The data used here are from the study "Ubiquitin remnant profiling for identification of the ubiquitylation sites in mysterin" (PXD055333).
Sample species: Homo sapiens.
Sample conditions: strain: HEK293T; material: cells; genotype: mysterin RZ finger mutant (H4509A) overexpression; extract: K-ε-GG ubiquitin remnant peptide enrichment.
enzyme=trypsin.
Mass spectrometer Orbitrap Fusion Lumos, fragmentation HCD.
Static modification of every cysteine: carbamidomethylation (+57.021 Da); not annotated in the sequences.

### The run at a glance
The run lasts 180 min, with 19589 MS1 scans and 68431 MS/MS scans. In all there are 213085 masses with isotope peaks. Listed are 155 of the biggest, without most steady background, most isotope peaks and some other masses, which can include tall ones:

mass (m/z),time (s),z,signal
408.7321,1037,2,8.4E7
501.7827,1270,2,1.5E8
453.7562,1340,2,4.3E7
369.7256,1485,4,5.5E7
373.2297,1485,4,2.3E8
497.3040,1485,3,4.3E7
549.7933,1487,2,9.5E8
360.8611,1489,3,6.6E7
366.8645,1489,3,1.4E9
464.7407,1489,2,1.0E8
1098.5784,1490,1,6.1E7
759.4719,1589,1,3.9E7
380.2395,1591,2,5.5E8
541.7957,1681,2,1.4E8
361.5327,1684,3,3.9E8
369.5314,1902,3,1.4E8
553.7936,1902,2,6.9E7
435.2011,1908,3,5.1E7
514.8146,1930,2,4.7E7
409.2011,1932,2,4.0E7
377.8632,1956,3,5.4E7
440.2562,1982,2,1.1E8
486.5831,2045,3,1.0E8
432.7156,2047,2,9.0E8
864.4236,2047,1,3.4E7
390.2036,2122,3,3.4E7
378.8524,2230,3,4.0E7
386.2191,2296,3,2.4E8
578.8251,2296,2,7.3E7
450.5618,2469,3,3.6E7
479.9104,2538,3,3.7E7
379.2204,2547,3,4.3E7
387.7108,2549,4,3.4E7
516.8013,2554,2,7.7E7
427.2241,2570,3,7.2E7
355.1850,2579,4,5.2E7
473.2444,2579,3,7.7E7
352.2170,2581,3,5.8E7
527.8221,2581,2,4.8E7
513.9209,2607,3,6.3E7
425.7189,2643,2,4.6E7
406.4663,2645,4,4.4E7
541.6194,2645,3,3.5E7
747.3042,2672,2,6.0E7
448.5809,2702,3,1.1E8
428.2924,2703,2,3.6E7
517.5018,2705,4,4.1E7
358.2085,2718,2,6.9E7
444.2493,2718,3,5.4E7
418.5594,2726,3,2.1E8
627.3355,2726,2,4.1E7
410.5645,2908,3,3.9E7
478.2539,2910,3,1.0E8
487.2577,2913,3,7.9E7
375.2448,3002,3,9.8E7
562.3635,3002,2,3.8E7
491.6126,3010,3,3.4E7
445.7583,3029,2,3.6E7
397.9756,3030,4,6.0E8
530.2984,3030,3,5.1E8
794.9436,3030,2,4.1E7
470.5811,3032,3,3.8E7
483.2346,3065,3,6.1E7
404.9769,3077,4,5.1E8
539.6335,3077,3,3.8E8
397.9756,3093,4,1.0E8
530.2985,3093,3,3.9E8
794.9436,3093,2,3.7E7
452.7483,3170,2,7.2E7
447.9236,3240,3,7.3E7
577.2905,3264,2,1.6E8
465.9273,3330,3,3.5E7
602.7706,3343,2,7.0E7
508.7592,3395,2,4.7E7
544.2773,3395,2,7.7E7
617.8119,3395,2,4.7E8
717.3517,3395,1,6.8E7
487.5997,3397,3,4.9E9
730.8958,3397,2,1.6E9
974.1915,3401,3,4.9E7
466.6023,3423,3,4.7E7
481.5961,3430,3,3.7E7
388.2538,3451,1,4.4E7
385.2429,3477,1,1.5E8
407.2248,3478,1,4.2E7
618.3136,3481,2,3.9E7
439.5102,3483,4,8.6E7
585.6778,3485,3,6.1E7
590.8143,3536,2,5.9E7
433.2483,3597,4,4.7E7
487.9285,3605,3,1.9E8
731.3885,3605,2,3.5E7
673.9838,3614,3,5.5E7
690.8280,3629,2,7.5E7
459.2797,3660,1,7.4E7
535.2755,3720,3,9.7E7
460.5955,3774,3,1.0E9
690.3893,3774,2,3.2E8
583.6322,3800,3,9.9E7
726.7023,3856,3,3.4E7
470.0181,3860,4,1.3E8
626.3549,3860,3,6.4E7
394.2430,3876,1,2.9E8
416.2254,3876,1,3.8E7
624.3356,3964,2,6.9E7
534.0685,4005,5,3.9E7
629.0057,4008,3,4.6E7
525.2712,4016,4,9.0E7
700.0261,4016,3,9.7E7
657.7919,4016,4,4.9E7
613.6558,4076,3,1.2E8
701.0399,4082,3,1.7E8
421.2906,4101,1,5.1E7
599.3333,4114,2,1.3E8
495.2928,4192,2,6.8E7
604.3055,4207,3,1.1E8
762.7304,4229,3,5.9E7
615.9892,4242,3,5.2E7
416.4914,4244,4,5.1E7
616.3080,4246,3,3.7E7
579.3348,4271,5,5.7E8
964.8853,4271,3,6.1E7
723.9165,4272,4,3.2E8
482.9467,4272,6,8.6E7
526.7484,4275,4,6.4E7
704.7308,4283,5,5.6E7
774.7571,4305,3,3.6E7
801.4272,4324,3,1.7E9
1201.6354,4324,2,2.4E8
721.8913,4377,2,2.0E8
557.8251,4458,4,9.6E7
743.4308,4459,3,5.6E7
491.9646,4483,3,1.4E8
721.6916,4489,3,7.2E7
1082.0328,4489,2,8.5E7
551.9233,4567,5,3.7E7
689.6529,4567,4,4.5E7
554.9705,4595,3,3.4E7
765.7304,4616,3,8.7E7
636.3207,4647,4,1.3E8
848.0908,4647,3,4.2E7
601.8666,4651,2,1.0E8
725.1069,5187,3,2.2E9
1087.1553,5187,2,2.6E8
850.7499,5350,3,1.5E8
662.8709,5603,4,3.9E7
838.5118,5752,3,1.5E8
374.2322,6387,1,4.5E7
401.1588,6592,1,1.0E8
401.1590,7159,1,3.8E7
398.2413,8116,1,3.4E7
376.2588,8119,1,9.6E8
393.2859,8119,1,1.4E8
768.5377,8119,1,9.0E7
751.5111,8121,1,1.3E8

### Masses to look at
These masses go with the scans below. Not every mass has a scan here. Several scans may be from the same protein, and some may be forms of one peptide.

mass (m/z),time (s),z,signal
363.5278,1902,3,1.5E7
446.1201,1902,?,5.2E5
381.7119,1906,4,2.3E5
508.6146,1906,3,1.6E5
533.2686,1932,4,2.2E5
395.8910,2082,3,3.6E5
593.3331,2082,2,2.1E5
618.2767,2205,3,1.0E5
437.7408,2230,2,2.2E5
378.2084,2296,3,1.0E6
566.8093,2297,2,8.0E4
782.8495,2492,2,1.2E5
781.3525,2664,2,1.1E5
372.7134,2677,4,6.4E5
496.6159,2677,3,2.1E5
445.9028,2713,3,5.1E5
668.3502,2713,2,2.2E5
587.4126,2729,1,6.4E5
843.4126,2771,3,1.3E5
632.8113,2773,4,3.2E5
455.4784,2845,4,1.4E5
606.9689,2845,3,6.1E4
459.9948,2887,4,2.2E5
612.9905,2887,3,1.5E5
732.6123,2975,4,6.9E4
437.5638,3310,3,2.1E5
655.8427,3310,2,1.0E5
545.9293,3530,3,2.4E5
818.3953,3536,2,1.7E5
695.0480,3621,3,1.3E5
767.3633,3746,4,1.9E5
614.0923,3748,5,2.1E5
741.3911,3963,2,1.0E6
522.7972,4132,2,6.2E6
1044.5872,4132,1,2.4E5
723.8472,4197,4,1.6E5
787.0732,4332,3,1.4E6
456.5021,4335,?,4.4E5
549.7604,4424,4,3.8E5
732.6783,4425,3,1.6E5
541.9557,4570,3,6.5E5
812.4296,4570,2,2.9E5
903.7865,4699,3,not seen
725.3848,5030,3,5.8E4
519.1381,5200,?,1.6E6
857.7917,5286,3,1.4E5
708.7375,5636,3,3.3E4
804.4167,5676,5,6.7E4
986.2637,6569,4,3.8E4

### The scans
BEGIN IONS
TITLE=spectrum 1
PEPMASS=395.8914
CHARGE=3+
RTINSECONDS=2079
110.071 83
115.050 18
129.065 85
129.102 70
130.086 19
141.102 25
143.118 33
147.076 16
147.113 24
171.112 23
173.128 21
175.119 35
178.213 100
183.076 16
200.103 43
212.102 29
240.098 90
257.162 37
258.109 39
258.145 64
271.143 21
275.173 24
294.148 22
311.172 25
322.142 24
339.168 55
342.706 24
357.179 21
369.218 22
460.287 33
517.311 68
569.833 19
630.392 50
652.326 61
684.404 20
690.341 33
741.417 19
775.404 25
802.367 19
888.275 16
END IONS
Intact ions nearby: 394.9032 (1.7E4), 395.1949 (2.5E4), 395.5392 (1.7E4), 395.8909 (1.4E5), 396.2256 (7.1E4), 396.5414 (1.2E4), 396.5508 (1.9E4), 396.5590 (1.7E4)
Matches:
1) EQVAQLK[GG]QK [99%]
Source protein: Transcription factor Jun (JUN, P05412) (or a close relative)
Matched peaks: 129.102 = y1-H2O, 130.086 = y1-NH3, 147.113 = y1, 240.098 = b2-H2O, 257.162 = y2-H2O, 258.109 = b2, 258.145 = y2-NH3, 275.173 = y2, 339.168 = b3-H2O, 357.179 = b3, 517.311 = y3, 630.392 = y4, 652.326 = b6-NH3, 741.417 = y5-NH3

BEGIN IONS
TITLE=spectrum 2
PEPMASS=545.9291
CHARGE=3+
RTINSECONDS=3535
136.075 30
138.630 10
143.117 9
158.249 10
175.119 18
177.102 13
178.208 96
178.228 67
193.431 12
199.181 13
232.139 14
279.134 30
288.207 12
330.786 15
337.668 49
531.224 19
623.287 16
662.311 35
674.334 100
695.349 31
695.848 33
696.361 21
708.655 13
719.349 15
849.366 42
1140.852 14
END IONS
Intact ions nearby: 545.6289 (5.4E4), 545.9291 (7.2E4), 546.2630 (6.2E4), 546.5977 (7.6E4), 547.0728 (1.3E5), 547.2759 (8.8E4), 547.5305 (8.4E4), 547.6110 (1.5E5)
Matches:
1) K[GG]ACGNFGIPCELR [90%]
Source protein: Bifunctional phosphoribosylaminoimidazole carboxylase/phosphoribosylaminoimidazole succinocarboxamide synthetase (PAICS, P22234)
Matched peaks: 175.119 = y1, 288.207 = y2, 337.668 = y5++, 531.224 = b4, 674.334 = y5, 849.366 = b7

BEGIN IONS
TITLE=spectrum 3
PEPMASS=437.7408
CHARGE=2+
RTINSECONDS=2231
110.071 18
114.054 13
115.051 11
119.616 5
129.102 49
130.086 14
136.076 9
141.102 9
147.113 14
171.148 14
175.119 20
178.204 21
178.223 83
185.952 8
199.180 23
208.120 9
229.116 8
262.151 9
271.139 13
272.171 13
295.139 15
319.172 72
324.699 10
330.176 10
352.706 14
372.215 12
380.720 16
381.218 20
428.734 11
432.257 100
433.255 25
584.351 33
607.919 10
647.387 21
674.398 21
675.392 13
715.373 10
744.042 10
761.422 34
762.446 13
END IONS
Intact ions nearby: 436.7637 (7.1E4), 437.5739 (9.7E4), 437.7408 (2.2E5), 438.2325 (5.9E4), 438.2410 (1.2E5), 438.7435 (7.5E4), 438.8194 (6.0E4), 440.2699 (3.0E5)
Matches:
1) [Acetyl]-ASK[GG]IGSR [99%]
Source protein: Transmembrane protein 101 (TMEM101, Q96IK0)
Matched peaks: 114.054 = b1, 175.119 = y1, 208.120 = y4-NH3++, 262.151 = y2, 319.172 = y3, 372.215 = y6-H2O++, 381.218 = y6++, 428.734 = precursor-H2O++, 432.257 = y4, 674.398 = y5, 761.422 = y6

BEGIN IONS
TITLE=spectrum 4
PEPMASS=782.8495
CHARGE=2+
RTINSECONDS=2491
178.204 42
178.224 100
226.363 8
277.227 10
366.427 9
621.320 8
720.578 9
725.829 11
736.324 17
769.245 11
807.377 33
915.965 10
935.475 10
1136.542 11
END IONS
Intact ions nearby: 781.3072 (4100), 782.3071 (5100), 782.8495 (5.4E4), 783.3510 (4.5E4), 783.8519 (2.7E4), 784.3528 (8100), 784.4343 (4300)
Matches:
1) [Gln->pyro-Glu]-QESTSK[GG]ADLNCSK [90%]
Source protein: ORC ubiquitin ligase 1 (OBI1, Q5W0B1)
Matched peaks: 736.324 = y6, 807.377 = y7, 1136.542 = y9

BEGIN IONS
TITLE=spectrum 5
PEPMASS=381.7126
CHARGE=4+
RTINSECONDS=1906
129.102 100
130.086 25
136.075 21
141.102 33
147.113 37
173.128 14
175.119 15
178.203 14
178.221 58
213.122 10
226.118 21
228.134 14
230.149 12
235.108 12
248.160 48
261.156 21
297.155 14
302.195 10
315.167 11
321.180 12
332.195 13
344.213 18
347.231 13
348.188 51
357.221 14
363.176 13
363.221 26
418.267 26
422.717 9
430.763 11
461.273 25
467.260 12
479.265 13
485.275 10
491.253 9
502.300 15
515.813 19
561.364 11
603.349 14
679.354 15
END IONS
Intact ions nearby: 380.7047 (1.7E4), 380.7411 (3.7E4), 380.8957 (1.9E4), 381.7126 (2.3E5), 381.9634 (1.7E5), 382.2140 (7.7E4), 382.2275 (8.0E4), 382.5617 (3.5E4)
Matches:
1) KNHLEGK[GG]AAISNK [98%]
Source protein: Bifunctional phosphoribosylaminoimidazole carboxylase/phosphoribosylaminoimidazole succinocarboxamide synthetase (PAICS, P22234)
Matched peaks: 129.102 = y1-H2O, 130.086 = y1-NH3, 147.113 = y1, 226.118 = b2-NH3, 261.156 = y2, 297.155 = int. ISN-H2O, 315.167 = int. ISN, 321.180 = y11++++, 348.188 = y3, 363.176 = b3-NH3, 461.273 = y4, 603.349 = y6, 679.354 = b6

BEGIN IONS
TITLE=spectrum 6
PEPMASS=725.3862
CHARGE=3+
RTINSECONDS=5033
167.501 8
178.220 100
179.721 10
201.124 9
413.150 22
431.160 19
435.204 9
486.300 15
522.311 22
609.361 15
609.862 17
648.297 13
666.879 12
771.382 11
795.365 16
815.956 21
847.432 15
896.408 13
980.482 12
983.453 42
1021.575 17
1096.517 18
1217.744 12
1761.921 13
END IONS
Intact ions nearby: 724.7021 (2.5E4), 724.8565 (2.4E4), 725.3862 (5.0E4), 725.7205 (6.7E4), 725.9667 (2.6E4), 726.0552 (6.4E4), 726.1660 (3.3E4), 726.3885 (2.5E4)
Matches:
1) [Gln->pyro-Glu]-QSMTLNLADPVGSLK[GG]PHLR [90%]
Source protein: Transcription factor Jun (JUN, P05412)
Matched peaks: 413.150 = b4-H2O, 431.160 = b4, 522.311 = y4, 609.361 = y10++, 609.862 = y10++ M+1, 666.879 = y11++, 771.382 = b7, 815.956 = y14++, 1021.575 = y8

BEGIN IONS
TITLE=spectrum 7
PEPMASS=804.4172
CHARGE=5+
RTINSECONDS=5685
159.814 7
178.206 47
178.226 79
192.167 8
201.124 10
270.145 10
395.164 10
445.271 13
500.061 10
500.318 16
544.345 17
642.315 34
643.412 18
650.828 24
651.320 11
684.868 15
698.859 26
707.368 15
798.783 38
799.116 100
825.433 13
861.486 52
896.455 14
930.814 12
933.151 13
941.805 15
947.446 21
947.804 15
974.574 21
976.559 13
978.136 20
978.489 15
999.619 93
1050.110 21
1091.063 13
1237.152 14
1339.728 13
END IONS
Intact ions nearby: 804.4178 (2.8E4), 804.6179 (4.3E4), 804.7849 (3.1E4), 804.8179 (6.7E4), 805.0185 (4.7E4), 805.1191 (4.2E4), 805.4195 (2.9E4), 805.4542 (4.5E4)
Matches:
1) LSSLPFQK[GG]IQHSITAQDHQPTPDSCIISMVVGQLK [60%]
Source protein: Nuclear transport factor 2 (NUTF2, P61970), if the peptide is right
Matched peaks: 201.124 = b2, 270.145 = b3-H2O, 445.271 = y4, 544.345 = y5, 643.412 = y6, 861.486 = y8, 974.574 = y9

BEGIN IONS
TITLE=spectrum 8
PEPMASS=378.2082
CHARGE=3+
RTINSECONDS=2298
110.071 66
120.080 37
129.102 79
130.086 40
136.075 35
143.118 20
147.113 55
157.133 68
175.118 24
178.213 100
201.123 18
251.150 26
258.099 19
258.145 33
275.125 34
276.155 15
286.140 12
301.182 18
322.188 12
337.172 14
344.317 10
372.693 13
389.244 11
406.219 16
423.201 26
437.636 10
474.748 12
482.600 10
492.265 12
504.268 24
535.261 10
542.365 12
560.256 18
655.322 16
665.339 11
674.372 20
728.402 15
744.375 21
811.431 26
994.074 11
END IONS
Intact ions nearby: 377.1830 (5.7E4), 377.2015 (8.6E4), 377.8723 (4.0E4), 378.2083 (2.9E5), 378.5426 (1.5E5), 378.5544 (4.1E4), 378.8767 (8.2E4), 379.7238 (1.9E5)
Matches:
1) ALHHGIDLEK [99%]
Source protein: Aspartate--tRNA ligase, cytoplasmic (DARS1, P14868)
Matched peaks: 110.071 = imm H, 129.102 = y1-H2O, 130.086 = y1-NH3, 147.113 = y1, 157.133 = a2, 251.150 = int. LH, 258.145 = y2-H2O, 275.125 = int. HH, 276.155 = y2, 286.140 = int. GID, 322.188 = b3, 372.693 = b7++, 389.244 = y3, 406.219 = y7++, 423.201 = int. HGID, 474.748 = y8++, 504.268 = y4, 674.372 = y6, 744.375 = b7, 811.431 = y7

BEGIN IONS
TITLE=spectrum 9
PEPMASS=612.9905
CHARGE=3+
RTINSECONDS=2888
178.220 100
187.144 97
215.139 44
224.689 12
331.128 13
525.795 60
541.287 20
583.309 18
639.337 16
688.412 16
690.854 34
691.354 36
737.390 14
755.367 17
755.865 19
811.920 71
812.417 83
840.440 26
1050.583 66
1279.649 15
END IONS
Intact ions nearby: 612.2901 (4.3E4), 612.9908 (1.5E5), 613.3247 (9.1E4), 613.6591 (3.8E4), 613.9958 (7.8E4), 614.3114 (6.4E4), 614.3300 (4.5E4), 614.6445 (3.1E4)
Matches:
1) TILESQDPLGK[GG]HQTR [99%]
Source protein: tRNA pseudouridine synthase-like 1 (PUSL1, Q8N0Z8)
Matched peaks: 187.144 = a2, 215.139 = b2, 331.128 = int. SQD, 525.795 = y8++, 541.287 = y4, 583.309 = y9++, 690.854 = y11++, 691.354 = y11++ M+1, 755.367 = y12++, 755.865 = y12++ M+1, 811.920 = y13++, 812.417 = y13++ M+1, 840.440 = y6, 1050.583 = y8, 1279.649 = b11-NH3

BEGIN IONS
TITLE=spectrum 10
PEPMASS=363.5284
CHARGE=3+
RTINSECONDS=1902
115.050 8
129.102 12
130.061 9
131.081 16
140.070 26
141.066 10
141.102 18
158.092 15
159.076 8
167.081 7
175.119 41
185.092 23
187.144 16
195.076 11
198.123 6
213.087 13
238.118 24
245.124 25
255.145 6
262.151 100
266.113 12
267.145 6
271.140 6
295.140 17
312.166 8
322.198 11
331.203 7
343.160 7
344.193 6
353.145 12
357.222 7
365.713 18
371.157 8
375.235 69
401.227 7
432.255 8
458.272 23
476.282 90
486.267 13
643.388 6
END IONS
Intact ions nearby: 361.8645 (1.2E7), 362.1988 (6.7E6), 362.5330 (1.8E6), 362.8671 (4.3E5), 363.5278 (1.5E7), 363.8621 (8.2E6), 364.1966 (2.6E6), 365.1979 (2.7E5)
Matches:
1) TK[GG]VEEVNR [45%]
Source protein: FYVE and coiled-coil domain-containing protein 1 (FYCO1, Q9BQS8), if the peptide is right
Matched peaks: 158.092 = y1-NH3, 175.119 = y1, 344.193 = b2

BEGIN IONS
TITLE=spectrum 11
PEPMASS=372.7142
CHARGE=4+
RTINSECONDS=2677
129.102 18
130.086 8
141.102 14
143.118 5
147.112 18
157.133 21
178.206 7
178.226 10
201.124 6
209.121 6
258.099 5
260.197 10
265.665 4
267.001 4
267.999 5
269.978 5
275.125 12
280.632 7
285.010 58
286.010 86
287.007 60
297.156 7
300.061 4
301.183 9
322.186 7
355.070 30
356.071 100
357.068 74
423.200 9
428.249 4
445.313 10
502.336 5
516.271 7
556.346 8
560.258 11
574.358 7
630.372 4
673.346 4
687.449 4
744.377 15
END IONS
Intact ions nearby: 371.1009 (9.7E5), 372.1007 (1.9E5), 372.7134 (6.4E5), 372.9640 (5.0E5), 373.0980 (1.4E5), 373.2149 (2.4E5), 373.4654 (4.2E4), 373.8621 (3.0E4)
Against scan 8, this peptide measures about 355.22 Da heavier. The peaks in common include that scan's b3, b7 and y1.
Matches:
1) ALHHGIDLEK[GG]IK [90%]
Source protein: Aspartate--tRNA ligase, cytoplasmic (DARS1, P14868)
Matched peaks: 129.102 = y1-H2O, 130.086 = y1-NH3, 147.112 = y1, 157.133 = a2, 260.197 = y2, 322.186 = b3, 502.336 = y3, 516.271 = b5, 744.377 = b7

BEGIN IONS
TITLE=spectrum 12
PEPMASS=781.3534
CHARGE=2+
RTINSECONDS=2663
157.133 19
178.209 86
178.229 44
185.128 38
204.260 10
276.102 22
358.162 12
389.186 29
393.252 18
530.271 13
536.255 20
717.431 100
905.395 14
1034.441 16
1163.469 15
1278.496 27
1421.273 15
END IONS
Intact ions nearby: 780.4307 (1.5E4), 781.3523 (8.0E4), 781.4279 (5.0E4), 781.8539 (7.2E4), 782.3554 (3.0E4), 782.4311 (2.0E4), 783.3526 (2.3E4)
Matches:
1) LAVDEEENADNNTK [90%]
Source protein: Transferrin receptor protein 1 (TFRC, P02786)
Matched peaks: 157.133 = a2, 185.128 = b2, 905.395 = y8, 1034.441 = y9, 1163.469 = y10, 1278.496 = y11

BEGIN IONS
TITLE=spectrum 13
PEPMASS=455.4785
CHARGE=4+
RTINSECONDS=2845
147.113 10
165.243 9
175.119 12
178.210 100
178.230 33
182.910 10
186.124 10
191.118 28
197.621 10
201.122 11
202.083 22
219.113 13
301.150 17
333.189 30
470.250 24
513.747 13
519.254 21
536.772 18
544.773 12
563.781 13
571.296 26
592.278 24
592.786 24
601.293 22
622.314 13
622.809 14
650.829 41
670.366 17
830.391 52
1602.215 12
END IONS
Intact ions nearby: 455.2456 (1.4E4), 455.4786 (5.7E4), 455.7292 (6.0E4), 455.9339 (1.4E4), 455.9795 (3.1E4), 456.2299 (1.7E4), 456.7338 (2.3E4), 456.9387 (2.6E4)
Matches:
1) FASNVVEK[GG]CVTHASR [99%]
Source protein: Pumilio homolog 1 (PUM1, Q14671) (or a close relative)
Matched peaks: 175.119 = y1, 191.118 = a2, 202.083 = int. SN, 219.113 = b2, 301.150 = int. SNV, 333.189 = y3, 470.250 = y4, 519.254 = b5, 536.772 = y8++, 571.296 = y5, 592.278 = y9-H2O++, 592.786 = y9-NH3++, 601.293 = y9++, 650.829 = y10++, 670.366 = y6, 830.391 = y7

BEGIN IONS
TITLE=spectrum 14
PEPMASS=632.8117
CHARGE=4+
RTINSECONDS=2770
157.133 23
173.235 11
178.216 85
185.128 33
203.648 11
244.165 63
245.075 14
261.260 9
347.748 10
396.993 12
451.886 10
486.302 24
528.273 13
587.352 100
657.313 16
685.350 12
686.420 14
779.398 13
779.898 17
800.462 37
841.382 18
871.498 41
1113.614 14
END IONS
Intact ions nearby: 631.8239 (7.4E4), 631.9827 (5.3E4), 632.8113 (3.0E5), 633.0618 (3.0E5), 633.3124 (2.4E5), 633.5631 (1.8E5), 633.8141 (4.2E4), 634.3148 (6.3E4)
Matches:
1) LAVDEEENADNNTK[GG]ANVTK[GG]PK [90%]
Source protein: Transferrin receptor protein 1 (TFRC, P02786)
Matched peaks: 157.133 = a2, 185.128 = b2, 244.165 = y2, 245.075 = int. DE, 486.302 = y3, 528.273 = b5, 587.352 = y4, 657.313 = b6, 686.420 = y5, 779.398 = y12++, 779.898 = y12++ M+1, 800.462 = y6, 871.498 = y7

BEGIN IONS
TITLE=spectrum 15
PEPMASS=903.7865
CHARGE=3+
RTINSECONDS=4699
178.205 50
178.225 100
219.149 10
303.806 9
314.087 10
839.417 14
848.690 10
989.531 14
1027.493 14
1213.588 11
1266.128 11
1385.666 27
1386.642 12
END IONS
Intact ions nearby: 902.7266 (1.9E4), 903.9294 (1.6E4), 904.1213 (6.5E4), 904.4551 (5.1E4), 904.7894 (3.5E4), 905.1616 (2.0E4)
Matches:
1) FVELVHQQK[GG]TPNFSTLLCYDR [60%]
Source protein: THO complex subunit 2 (THOC2, Q8NI27), if the peptide is right
Matched peaks: 219.149 = a2, 839.417 = y6, 1027.493 = y8, 1385.666 = y11

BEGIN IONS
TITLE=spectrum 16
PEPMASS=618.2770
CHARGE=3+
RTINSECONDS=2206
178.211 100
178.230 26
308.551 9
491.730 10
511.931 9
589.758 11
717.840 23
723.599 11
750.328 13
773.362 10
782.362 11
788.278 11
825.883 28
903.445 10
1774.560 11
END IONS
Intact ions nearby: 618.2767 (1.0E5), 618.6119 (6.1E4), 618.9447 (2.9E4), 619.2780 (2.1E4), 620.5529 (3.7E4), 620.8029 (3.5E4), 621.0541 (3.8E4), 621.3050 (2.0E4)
Matches:
1) DSSEDDISRSENEK[GG]K [55%]
Source protein: ORC ubiquitin ligase 1 (OBI1, Q5W0B1), if the peptide is right
Matched peaks: 717.840 = y11++, 773.362 = y12-H2O++, 782.362 = y12++, 825.883 = y13++

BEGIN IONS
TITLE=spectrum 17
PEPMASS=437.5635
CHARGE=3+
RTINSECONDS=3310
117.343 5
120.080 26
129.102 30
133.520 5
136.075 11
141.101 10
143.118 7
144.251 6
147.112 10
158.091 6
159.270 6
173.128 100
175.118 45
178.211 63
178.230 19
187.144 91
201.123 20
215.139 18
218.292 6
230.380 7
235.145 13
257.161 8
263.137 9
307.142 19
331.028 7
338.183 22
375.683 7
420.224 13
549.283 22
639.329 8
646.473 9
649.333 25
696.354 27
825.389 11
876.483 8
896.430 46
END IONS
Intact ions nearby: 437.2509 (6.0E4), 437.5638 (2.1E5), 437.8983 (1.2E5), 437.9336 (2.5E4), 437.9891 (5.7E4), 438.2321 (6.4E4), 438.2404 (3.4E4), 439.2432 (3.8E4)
Matches:
1) SLTIAEFK[GG]CK [99%]
Source protein: Tubulin-folding cofactor B (TBCB, Q99426)
Matched peaks: 120.080 = imm F, 129.102 = y1-H2O, 147.112 = y1, 173.128 = a2, 201.123 = b2, 307.142 = y2, 549.283 = y3, 696.354 = y4, 825.389 = y5, 896.430 = y6

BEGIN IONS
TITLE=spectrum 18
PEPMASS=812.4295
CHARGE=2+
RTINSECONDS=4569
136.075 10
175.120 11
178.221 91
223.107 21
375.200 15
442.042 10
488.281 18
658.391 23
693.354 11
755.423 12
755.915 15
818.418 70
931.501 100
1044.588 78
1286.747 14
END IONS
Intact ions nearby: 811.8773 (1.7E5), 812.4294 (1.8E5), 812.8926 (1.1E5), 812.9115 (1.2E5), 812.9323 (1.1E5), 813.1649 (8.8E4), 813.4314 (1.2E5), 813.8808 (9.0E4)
Matches:
1) SYSK[GG]LLCGLLAER [99%]
Source protein: Macrophage migration inhibitory factor (MIF, P14174)
Matched peaks: 136.075 = imm Y, 175.120 = y1, 223.107 = a2, 375.200 = y3, 488.281 = y4, 658.391 = y6, 693.354 = b5, 818.418 = y7, 931.501 = y8, 1044.588 = y9, 1286.747 = y10

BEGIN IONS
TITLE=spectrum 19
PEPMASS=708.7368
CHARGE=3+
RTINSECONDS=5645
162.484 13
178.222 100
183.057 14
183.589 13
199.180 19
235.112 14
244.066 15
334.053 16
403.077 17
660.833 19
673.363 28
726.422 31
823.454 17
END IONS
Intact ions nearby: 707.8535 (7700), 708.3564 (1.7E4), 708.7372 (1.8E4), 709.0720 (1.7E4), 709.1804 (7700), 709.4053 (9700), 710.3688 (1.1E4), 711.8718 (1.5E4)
Matches:
1) ILPWYPK[GG]VLNLGQALER [60%]
Source protein: THO complex subunit 2 (THOC2, Q8NI27), if the peptide is right
Matched peaks: 199.180 = a2, 673.363 = b5, 726.422 = b11++

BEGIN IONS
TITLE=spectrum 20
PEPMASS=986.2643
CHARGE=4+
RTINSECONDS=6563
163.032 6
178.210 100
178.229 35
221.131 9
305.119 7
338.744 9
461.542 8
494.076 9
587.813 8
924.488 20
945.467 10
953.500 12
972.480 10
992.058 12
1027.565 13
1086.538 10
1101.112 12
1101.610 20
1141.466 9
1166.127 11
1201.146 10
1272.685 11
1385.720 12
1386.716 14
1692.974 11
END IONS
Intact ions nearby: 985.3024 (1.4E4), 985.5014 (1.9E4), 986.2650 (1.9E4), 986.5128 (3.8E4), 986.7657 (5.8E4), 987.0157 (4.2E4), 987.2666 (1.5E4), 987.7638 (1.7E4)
Matches:
1) LPSGLGCSTVLSPEGSAQFAAQIFGLSNHLVWSK[GG]LR [60%]
Source protein: Bifunctional phosphoribosylaminoimidazole carboxylase/phosphoribosylaminoimidazole succinocarboxamide synthetase (PAICS, P22234), if the peptide is right
Matched peaks: 972.480 = b10, 992.058 = y16++, 1027.565 = y17++, 1101.112 = y18++, 1101.610 = y18++ M+1, 1272.685 = y22++, 1385.720 = y24++

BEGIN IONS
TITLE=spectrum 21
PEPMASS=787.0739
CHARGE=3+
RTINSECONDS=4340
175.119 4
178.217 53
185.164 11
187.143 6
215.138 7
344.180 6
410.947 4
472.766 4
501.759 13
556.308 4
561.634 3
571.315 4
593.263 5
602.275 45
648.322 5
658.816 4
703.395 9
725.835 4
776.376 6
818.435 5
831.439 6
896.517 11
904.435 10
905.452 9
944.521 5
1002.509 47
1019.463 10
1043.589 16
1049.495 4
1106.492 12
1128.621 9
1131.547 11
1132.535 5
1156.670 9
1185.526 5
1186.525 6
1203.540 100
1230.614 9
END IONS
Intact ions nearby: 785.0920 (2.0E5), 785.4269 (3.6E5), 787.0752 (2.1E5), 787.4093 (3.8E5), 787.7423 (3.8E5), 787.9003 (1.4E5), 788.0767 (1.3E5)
Matches:
1) VIQK[GG]ALEFIPSDQQNEMVR [99%]
Source protein: Pumilio homolog 1 (PUM1, Q14671)
Matched peaks: 175.119 = y1, 185.164 = a2, 556.308 = int. K[GG]ALE, 593.263 = y10-H2O++, 602.275 = y10++, 648.322 = y5, 658.816 = y11++, 776.376 = y6, 896.517 = b7, 904.435 = y7, 1019.463 = y8, 1043.589 = b8, 1106.492 = y9, 1156.670 = b9, 1185.526 = y10-H2O, 1186.525 = y10-NH3, 1203.540 = y10

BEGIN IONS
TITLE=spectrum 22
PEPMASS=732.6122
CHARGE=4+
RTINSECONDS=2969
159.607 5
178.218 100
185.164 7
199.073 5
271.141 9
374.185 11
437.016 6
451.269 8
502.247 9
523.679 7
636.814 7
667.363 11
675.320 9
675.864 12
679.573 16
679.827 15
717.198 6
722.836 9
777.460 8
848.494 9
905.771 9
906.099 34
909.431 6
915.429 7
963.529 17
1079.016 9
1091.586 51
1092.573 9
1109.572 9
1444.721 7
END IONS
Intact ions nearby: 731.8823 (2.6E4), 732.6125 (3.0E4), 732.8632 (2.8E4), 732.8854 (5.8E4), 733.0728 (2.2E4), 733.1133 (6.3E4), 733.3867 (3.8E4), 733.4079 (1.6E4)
Matches: no reliable match

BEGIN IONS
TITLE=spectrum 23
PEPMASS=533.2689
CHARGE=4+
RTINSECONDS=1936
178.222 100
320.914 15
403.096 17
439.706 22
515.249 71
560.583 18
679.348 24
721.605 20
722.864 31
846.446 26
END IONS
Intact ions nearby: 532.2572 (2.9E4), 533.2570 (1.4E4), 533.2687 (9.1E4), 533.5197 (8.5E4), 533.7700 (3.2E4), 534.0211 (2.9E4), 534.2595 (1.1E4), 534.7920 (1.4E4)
Matches:
1) KQPGSSTSSSSHLAK[GG]PSSSR [60%]
Source protein: ORC ubiquitin ligase 1 (OBI1, Q5W0B1), if the peptide is right
Matched peaks: 515.249 = y5-H2O, 679.348 = y12++, 722.864 = y13++, 846.446 = y7

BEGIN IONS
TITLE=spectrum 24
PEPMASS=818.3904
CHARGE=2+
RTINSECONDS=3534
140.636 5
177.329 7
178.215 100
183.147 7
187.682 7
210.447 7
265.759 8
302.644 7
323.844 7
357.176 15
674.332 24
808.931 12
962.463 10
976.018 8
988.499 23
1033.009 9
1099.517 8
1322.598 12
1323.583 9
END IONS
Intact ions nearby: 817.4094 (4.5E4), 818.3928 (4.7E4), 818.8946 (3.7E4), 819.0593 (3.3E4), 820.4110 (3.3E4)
Matches:
1) K[GG]ACGNFGIPCELR [60%]
Source protein: Bifunctional phosphoribosylaminoimidazole carboxylase/phosphoribosylaminoimidazole succinocarboxamide synthetase (PAICS, P22234), if the peptide is right
Matched peaks: 674.332 = y5, 962.463 = b8, 1322.598 = y11

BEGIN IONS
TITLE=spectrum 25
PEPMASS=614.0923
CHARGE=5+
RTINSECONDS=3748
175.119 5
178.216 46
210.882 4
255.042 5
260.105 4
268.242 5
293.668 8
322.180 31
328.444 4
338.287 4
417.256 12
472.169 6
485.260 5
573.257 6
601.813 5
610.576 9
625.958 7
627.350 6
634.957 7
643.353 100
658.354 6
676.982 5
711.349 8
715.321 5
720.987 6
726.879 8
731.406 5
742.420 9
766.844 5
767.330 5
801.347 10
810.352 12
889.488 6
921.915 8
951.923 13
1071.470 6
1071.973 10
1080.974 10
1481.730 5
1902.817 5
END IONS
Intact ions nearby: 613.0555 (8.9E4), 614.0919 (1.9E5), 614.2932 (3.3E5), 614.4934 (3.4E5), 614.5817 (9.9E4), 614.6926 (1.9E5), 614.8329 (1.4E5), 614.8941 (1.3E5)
Matches:
1) MSSEMHSLHNHLQSPWSTSFVPEK[GG]R [90%]
Source protein: ORC ubiquitin ligase 1 (OBI1, Q5W0B1)
Matched peaks: 175.119 = y1, 322.180 = y4++, 417.256 = y2, 634.957 = b16+++, 643.353 = y4, 742.420 = y5, 766.844 = b13++, 801.347 = b14-H2O++, 810.352 = b14++, 889.488 = y6, 951.923 = b16++, 1080.974 = b19-NH3++, 1902.817 = b16

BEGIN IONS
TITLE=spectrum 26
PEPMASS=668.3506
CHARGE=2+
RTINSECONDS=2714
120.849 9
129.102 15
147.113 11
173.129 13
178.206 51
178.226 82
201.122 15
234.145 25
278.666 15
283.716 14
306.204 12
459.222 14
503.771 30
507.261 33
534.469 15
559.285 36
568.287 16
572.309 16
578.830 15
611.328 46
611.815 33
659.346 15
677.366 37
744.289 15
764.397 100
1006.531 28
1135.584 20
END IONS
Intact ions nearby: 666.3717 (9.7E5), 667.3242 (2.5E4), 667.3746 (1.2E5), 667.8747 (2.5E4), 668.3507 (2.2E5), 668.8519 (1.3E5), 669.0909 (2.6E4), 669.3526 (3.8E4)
Matches:
1) LSEK[GG]SGLCLSK [99%]
Source protein: ORC ubiquitin ligase 1 (OBI1, Q5W0B1)
Matched peaks: 129.102 = y1-H2O, 147.113 = y1, 173.129 = a2, 201.122 = b2, 234.145 = y2, 459.222 = int. SEK[GG], 503.771 = y8++, 507.261 = y4, 559.285 = y9-H2O++, 568.287 = y9++, 572.309 = b4, 611.815 = y10++, 659.346 = b5, 677.366 = y6, 764.397 = y7, 1006.531 = y8, 1135.584 = y9

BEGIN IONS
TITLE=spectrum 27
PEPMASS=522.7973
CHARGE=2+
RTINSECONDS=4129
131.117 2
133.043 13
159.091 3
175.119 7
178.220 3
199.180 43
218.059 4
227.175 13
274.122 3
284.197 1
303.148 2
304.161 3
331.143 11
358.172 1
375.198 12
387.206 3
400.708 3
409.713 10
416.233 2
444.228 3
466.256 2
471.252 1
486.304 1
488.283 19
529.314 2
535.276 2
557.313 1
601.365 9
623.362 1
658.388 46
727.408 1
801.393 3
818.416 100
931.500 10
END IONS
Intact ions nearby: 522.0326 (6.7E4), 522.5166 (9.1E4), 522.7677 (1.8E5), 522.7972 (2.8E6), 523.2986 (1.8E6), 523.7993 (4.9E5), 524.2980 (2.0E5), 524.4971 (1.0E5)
Against scan 18, this peptide measures about 579.26 Da lighter. Shared peaks include that scan's y1, y3, y4, y6, y7 and y8.
Matches:
1) LLCGLLAER [99%]
Source protein: Macrophage migration inhibitory factor (MIF, P14174)
Matched peaks: 133.043 = imm C(cam), 175.119 = y1, 199.180 = a2, 218.059 = int. CG, 227.175 = b2, 274.122 = int. LC, 284.197 = int. GLL, 304.161 = y2, 331.143 = int. LCG, 358.172 = y3-NH3, 375.198 = y3, 387.206 = b3, 400.708 = y7-H2O++, 409.713 = y7++, 416.233 = a4, 444.228 = b4, 466.256 = y8++, 471.252 = y4-NH3, 488.283 = y4, 529.314 = a5, 557.313 = b5, 601.365 = y5, 658.388 = y6, 801.393 = y7-NH3, 818.416 = y7, 931.500 = y8

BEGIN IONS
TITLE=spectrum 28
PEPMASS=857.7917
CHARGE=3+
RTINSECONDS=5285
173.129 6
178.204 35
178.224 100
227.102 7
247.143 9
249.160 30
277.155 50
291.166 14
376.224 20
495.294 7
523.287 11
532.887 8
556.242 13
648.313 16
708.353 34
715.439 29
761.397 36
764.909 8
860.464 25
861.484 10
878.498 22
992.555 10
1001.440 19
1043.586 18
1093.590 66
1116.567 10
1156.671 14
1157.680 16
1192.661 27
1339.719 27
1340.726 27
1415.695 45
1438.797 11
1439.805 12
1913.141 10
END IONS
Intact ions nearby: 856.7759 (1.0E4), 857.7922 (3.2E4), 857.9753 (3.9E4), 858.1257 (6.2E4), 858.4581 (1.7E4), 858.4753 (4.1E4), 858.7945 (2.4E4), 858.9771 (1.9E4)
Matches:
1) VIQK[GG]ALEFIPSDQQVINEMVR [90%]
Source protein: a variant or close relative of Pumilio homolog 1 (PUM1, Q14671)
Matched peaks: 648.313 = y5, 708.353 = y12++, 761.397 = y6, 860.464 = y7, 1043.586 = b8, 1156.671 = b9, 1157.680 = b9 M+1, 1415.695 = y12

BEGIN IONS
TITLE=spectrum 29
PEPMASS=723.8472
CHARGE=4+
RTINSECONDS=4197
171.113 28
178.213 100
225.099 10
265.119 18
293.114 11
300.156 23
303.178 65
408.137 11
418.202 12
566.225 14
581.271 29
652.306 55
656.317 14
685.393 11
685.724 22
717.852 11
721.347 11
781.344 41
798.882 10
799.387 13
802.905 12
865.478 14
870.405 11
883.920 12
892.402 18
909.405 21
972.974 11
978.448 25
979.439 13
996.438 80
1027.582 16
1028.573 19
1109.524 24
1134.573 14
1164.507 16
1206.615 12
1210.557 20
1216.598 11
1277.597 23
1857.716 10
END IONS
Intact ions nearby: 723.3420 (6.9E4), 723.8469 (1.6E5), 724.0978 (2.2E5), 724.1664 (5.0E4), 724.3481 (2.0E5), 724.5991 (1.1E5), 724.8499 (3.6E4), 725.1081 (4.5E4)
Matches:
1) LGEYEDVSRVEK[GG]YTISQEAYDQR [99%]
Source protein: Tubulin-folding cofactor B (TBCB, Q99426)
Matched peaks: 171.113 = b2, 265.119 = int. YT, 293.114 = int. EY, 300.156 = b3, 303.178 = y2, 408.137 = int. YED, 418.202 = y3, 581.271 = y4, 652.306 = y5, 781.344 = y6, 799.387 = y12-H2O++, 883.920 = b14-NH3++, 909.405 = y7, 996.438 = y8, 1109.524 = y9, 1210.557 = y10, 1277.597 = b11

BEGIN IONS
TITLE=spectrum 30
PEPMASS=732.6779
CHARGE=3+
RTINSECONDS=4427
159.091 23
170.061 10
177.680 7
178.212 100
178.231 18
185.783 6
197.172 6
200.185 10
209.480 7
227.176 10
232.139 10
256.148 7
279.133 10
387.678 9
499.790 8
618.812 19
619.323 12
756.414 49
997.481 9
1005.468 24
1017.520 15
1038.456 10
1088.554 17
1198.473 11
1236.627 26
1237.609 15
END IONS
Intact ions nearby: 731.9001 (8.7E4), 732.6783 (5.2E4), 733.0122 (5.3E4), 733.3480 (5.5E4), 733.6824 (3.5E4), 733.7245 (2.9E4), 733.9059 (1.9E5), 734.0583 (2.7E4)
Matches:
1) WGEDNHWICK[GG]PWNLAR [90%]
Source protein: Tubulin--tyrosine ligase-like protein 12 (TTLL12, Q14166)
Matched peaks: 159.091 = imm W, 499.790 = y7++, 756.414 = y6, 1005.468 = y15++, 1038.456 = b8, 1198.473 = b9

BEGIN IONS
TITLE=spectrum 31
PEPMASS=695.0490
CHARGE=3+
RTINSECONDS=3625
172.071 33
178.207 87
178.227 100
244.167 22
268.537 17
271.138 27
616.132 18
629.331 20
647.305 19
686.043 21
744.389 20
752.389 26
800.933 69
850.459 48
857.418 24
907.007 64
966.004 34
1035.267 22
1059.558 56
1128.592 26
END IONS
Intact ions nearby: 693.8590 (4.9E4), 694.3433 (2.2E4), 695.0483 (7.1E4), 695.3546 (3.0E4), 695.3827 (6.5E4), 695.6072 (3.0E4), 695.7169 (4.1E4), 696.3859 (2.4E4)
Matches:
1) GNVLVLSQHKFASNVVEK[GG] [75%]
2) GNVLVLSQHK[GG]FASNVVEK [15%]
Source protein: Pumilio homolog 1 (PUM1, Q14671)
Matched peaks, assuming the first: 172.071 = b2, 271.138 = b3, 744.389 = y12++, 800.933 = y13++, 850.459 = y14++, 907.007 = y15++

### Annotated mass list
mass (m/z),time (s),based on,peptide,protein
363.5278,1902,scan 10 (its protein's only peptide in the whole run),TK[GG]VEEVNR (only a guess),"FYCO1, if the peptide is right (rests on one peptide)"
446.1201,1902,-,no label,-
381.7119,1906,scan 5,KNHLEGK[GG]AAISNK,PAICS
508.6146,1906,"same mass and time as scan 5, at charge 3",KNHLEGK[GG]AAISNK,PAICS
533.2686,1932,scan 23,KQPGSSTSSSSHLAK[GG]PSSSR (uncertain),"OBI1, if the peptide is right"
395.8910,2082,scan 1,EQVAQLK[GG]QK,JUN (or a close relative)
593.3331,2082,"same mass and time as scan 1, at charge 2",EQVAQLK[GG]QK,JUN (or a close relative)
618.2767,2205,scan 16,DSSEDDISRSENEK[GG]K (uncertain),"OBI1, if the peptide is right"
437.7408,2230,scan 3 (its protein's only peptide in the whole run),[Acetyl]-ASK[GG]IGSR,TMEM101 (rests on one peptide)
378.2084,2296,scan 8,ALHHGIDLEK,DARS1
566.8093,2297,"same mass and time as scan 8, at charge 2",ALHHGIDLEK,DARS1
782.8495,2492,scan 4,[Gln->pyro-Glu]-QESTSK[GG]ADLNCSK,OBI1
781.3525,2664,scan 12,LAVDEEENADNNTK,TFRC
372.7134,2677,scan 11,ALHHGIDLEK[GG]IK,DARS1
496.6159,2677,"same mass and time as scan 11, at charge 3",ALHHGIDLEK[GG]IK,DARS1
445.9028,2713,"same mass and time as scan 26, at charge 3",LSEK[GG]SGLCLSK,OBI1
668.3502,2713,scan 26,LSEK[GG]SGLCLSK,OBI1
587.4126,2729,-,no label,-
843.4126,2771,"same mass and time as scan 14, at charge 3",LAVDEEENADNNTK[GG]ANVTK[GG]PK,TFRC
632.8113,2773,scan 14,LAVDEEENADNNTK[GG]ANVTK[GG]PK,TFRC
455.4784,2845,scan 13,FASNVVEK[GG]CVTHASR,PUM1 (or a close relative)
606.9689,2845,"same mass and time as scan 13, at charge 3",FASNVVEK[GG]CVTHASR,PUM1 (or a close relative)
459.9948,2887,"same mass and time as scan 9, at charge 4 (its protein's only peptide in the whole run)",TILESQDPLGK[GG]HQTR,PUSL1 (rests on one peptide)
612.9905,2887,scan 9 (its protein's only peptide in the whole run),TILESQDPLGK[GG]HQTR,PUSL1 (rests on one peptide)
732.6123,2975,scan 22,no label,-
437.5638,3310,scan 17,SLTIAEFK[GG]CK,TBCB
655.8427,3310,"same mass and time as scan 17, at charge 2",SLTIAEFK[GG]CK,TBCB
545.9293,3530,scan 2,K[GG]ACGNFGIPCELR,PAICS
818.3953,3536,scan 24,K[GG]ACGNFGIPCELR (uncertain),"PAICS, if the peptide is right"
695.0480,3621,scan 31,GNVLVLSQHKFASNVVEK[GG] (site uncertain),PUM1
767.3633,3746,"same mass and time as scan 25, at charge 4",MSSEMHSLHNHLQSPWSTSFVPEK[GG]R,OBI1
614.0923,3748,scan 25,MSSEMHSLHNHLQSPWSTSFVPEK[GG]R,OBI1
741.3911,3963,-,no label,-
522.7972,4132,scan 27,LLCGLLAER,MIF
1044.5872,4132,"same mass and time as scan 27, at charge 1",LLCGLLAER,MIF
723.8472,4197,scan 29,LGEYEDVSRVEK[GG]YTISQEAYDQR,TBCB
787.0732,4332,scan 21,VIQK[GG]ALEFIPSDQQNEMVR,PUM1
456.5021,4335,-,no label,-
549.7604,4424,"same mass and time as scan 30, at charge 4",WGEDNHWICK[GG]PWNLAR,TTLL12
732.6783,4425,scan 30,WGEDNHWICK[GG]PWNLAR,TTLL12
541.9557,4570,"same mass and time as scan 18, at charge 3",SYSK[GG]LLCGLLAER,MIF
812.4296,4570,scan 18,SYSK[GG]LLCGLLAER,MIF
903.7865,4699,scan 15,FVELVHQQK[GG]TPNFSTLLCYDR (uncertain),"THOC2, if the peptide is right"
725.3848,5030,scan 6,[Gln->pyro-Glu]-QSMTLNLADPVGSLK[GG]PHLR,JUN
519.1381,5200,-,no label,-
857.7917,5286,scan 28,VIQK[GG]ALEFIPSDQQVINEMVR,a variant or close relative of PUM1
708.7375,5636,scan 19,ILPWYPK[GG]VLNLGQALER (uncertain),"THOC2, if the peptide is right"
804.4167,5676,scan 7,LSSLPFQK[GG]IQHSITAQDHQPTPDSCIISMVVGQLK (uncertain),"NUTF2, if the peptide is right"
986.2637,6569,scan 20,LPSGLGCSTVLSPEGSAQFAAQIFGLSNHLVWSK[GG]LR (uncertain),"PAICS, if the peptide is right"

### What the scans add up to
- Scans 1 and 6: 2 peptides of Transcription factor Jun (JUN, P05412). These scans cover residues 36-54 and 303-311 of its 331 residues. 1 of the peptides could also come from a close relative.
- Scans 2 and 5: 2 peptides of Bifunctional phosphoribosylaminoimidazole carboxylase/phosphoribosylaminoimidazole succinocarboxamide synthetase (PAICS, P22234). These scans cover residues 47-59 and 286-298 of its 425 residues. Scans 20 and 24 may belong here too.
- Scans 4, 25 and 26: 3 peptides of ORC ubiquitin ligase 1 (OBI1, Q5W0B1). These scans cover residues 328-340, 499-509 and 675-699 of its 726 residues. Scans 16 and 23 may belong here too.
- Scans 8 and 11: 2 peptides of Aspartate--tRNA ligase, cytoplasmic (DARS1, P14868). These scans cover residues 442-453 of its 501 residues.
- Scans 12 and 14: 2 peptides of Transferrin receptor protein 1 (TFRC, P02786). These scans cover residues 40-60 of its 760 residues.
- Scans 13, 21, 28 and 31: 4 peptides of Pumilio homolog 1 (PUM1, Q14671) or of its close relatives.
- Scans 17 and 29: 2 peptides of Tubulin-folding cofactor B (TBCB, Q99426). These scans cover residues 31-40 and 95-117 of its 244 residues.
- Scans 18 and 27: 2 peptides of Macrophage migration inhibitory factor (MIF, P14174). These scans cover residues 75-87 of its 115 residues.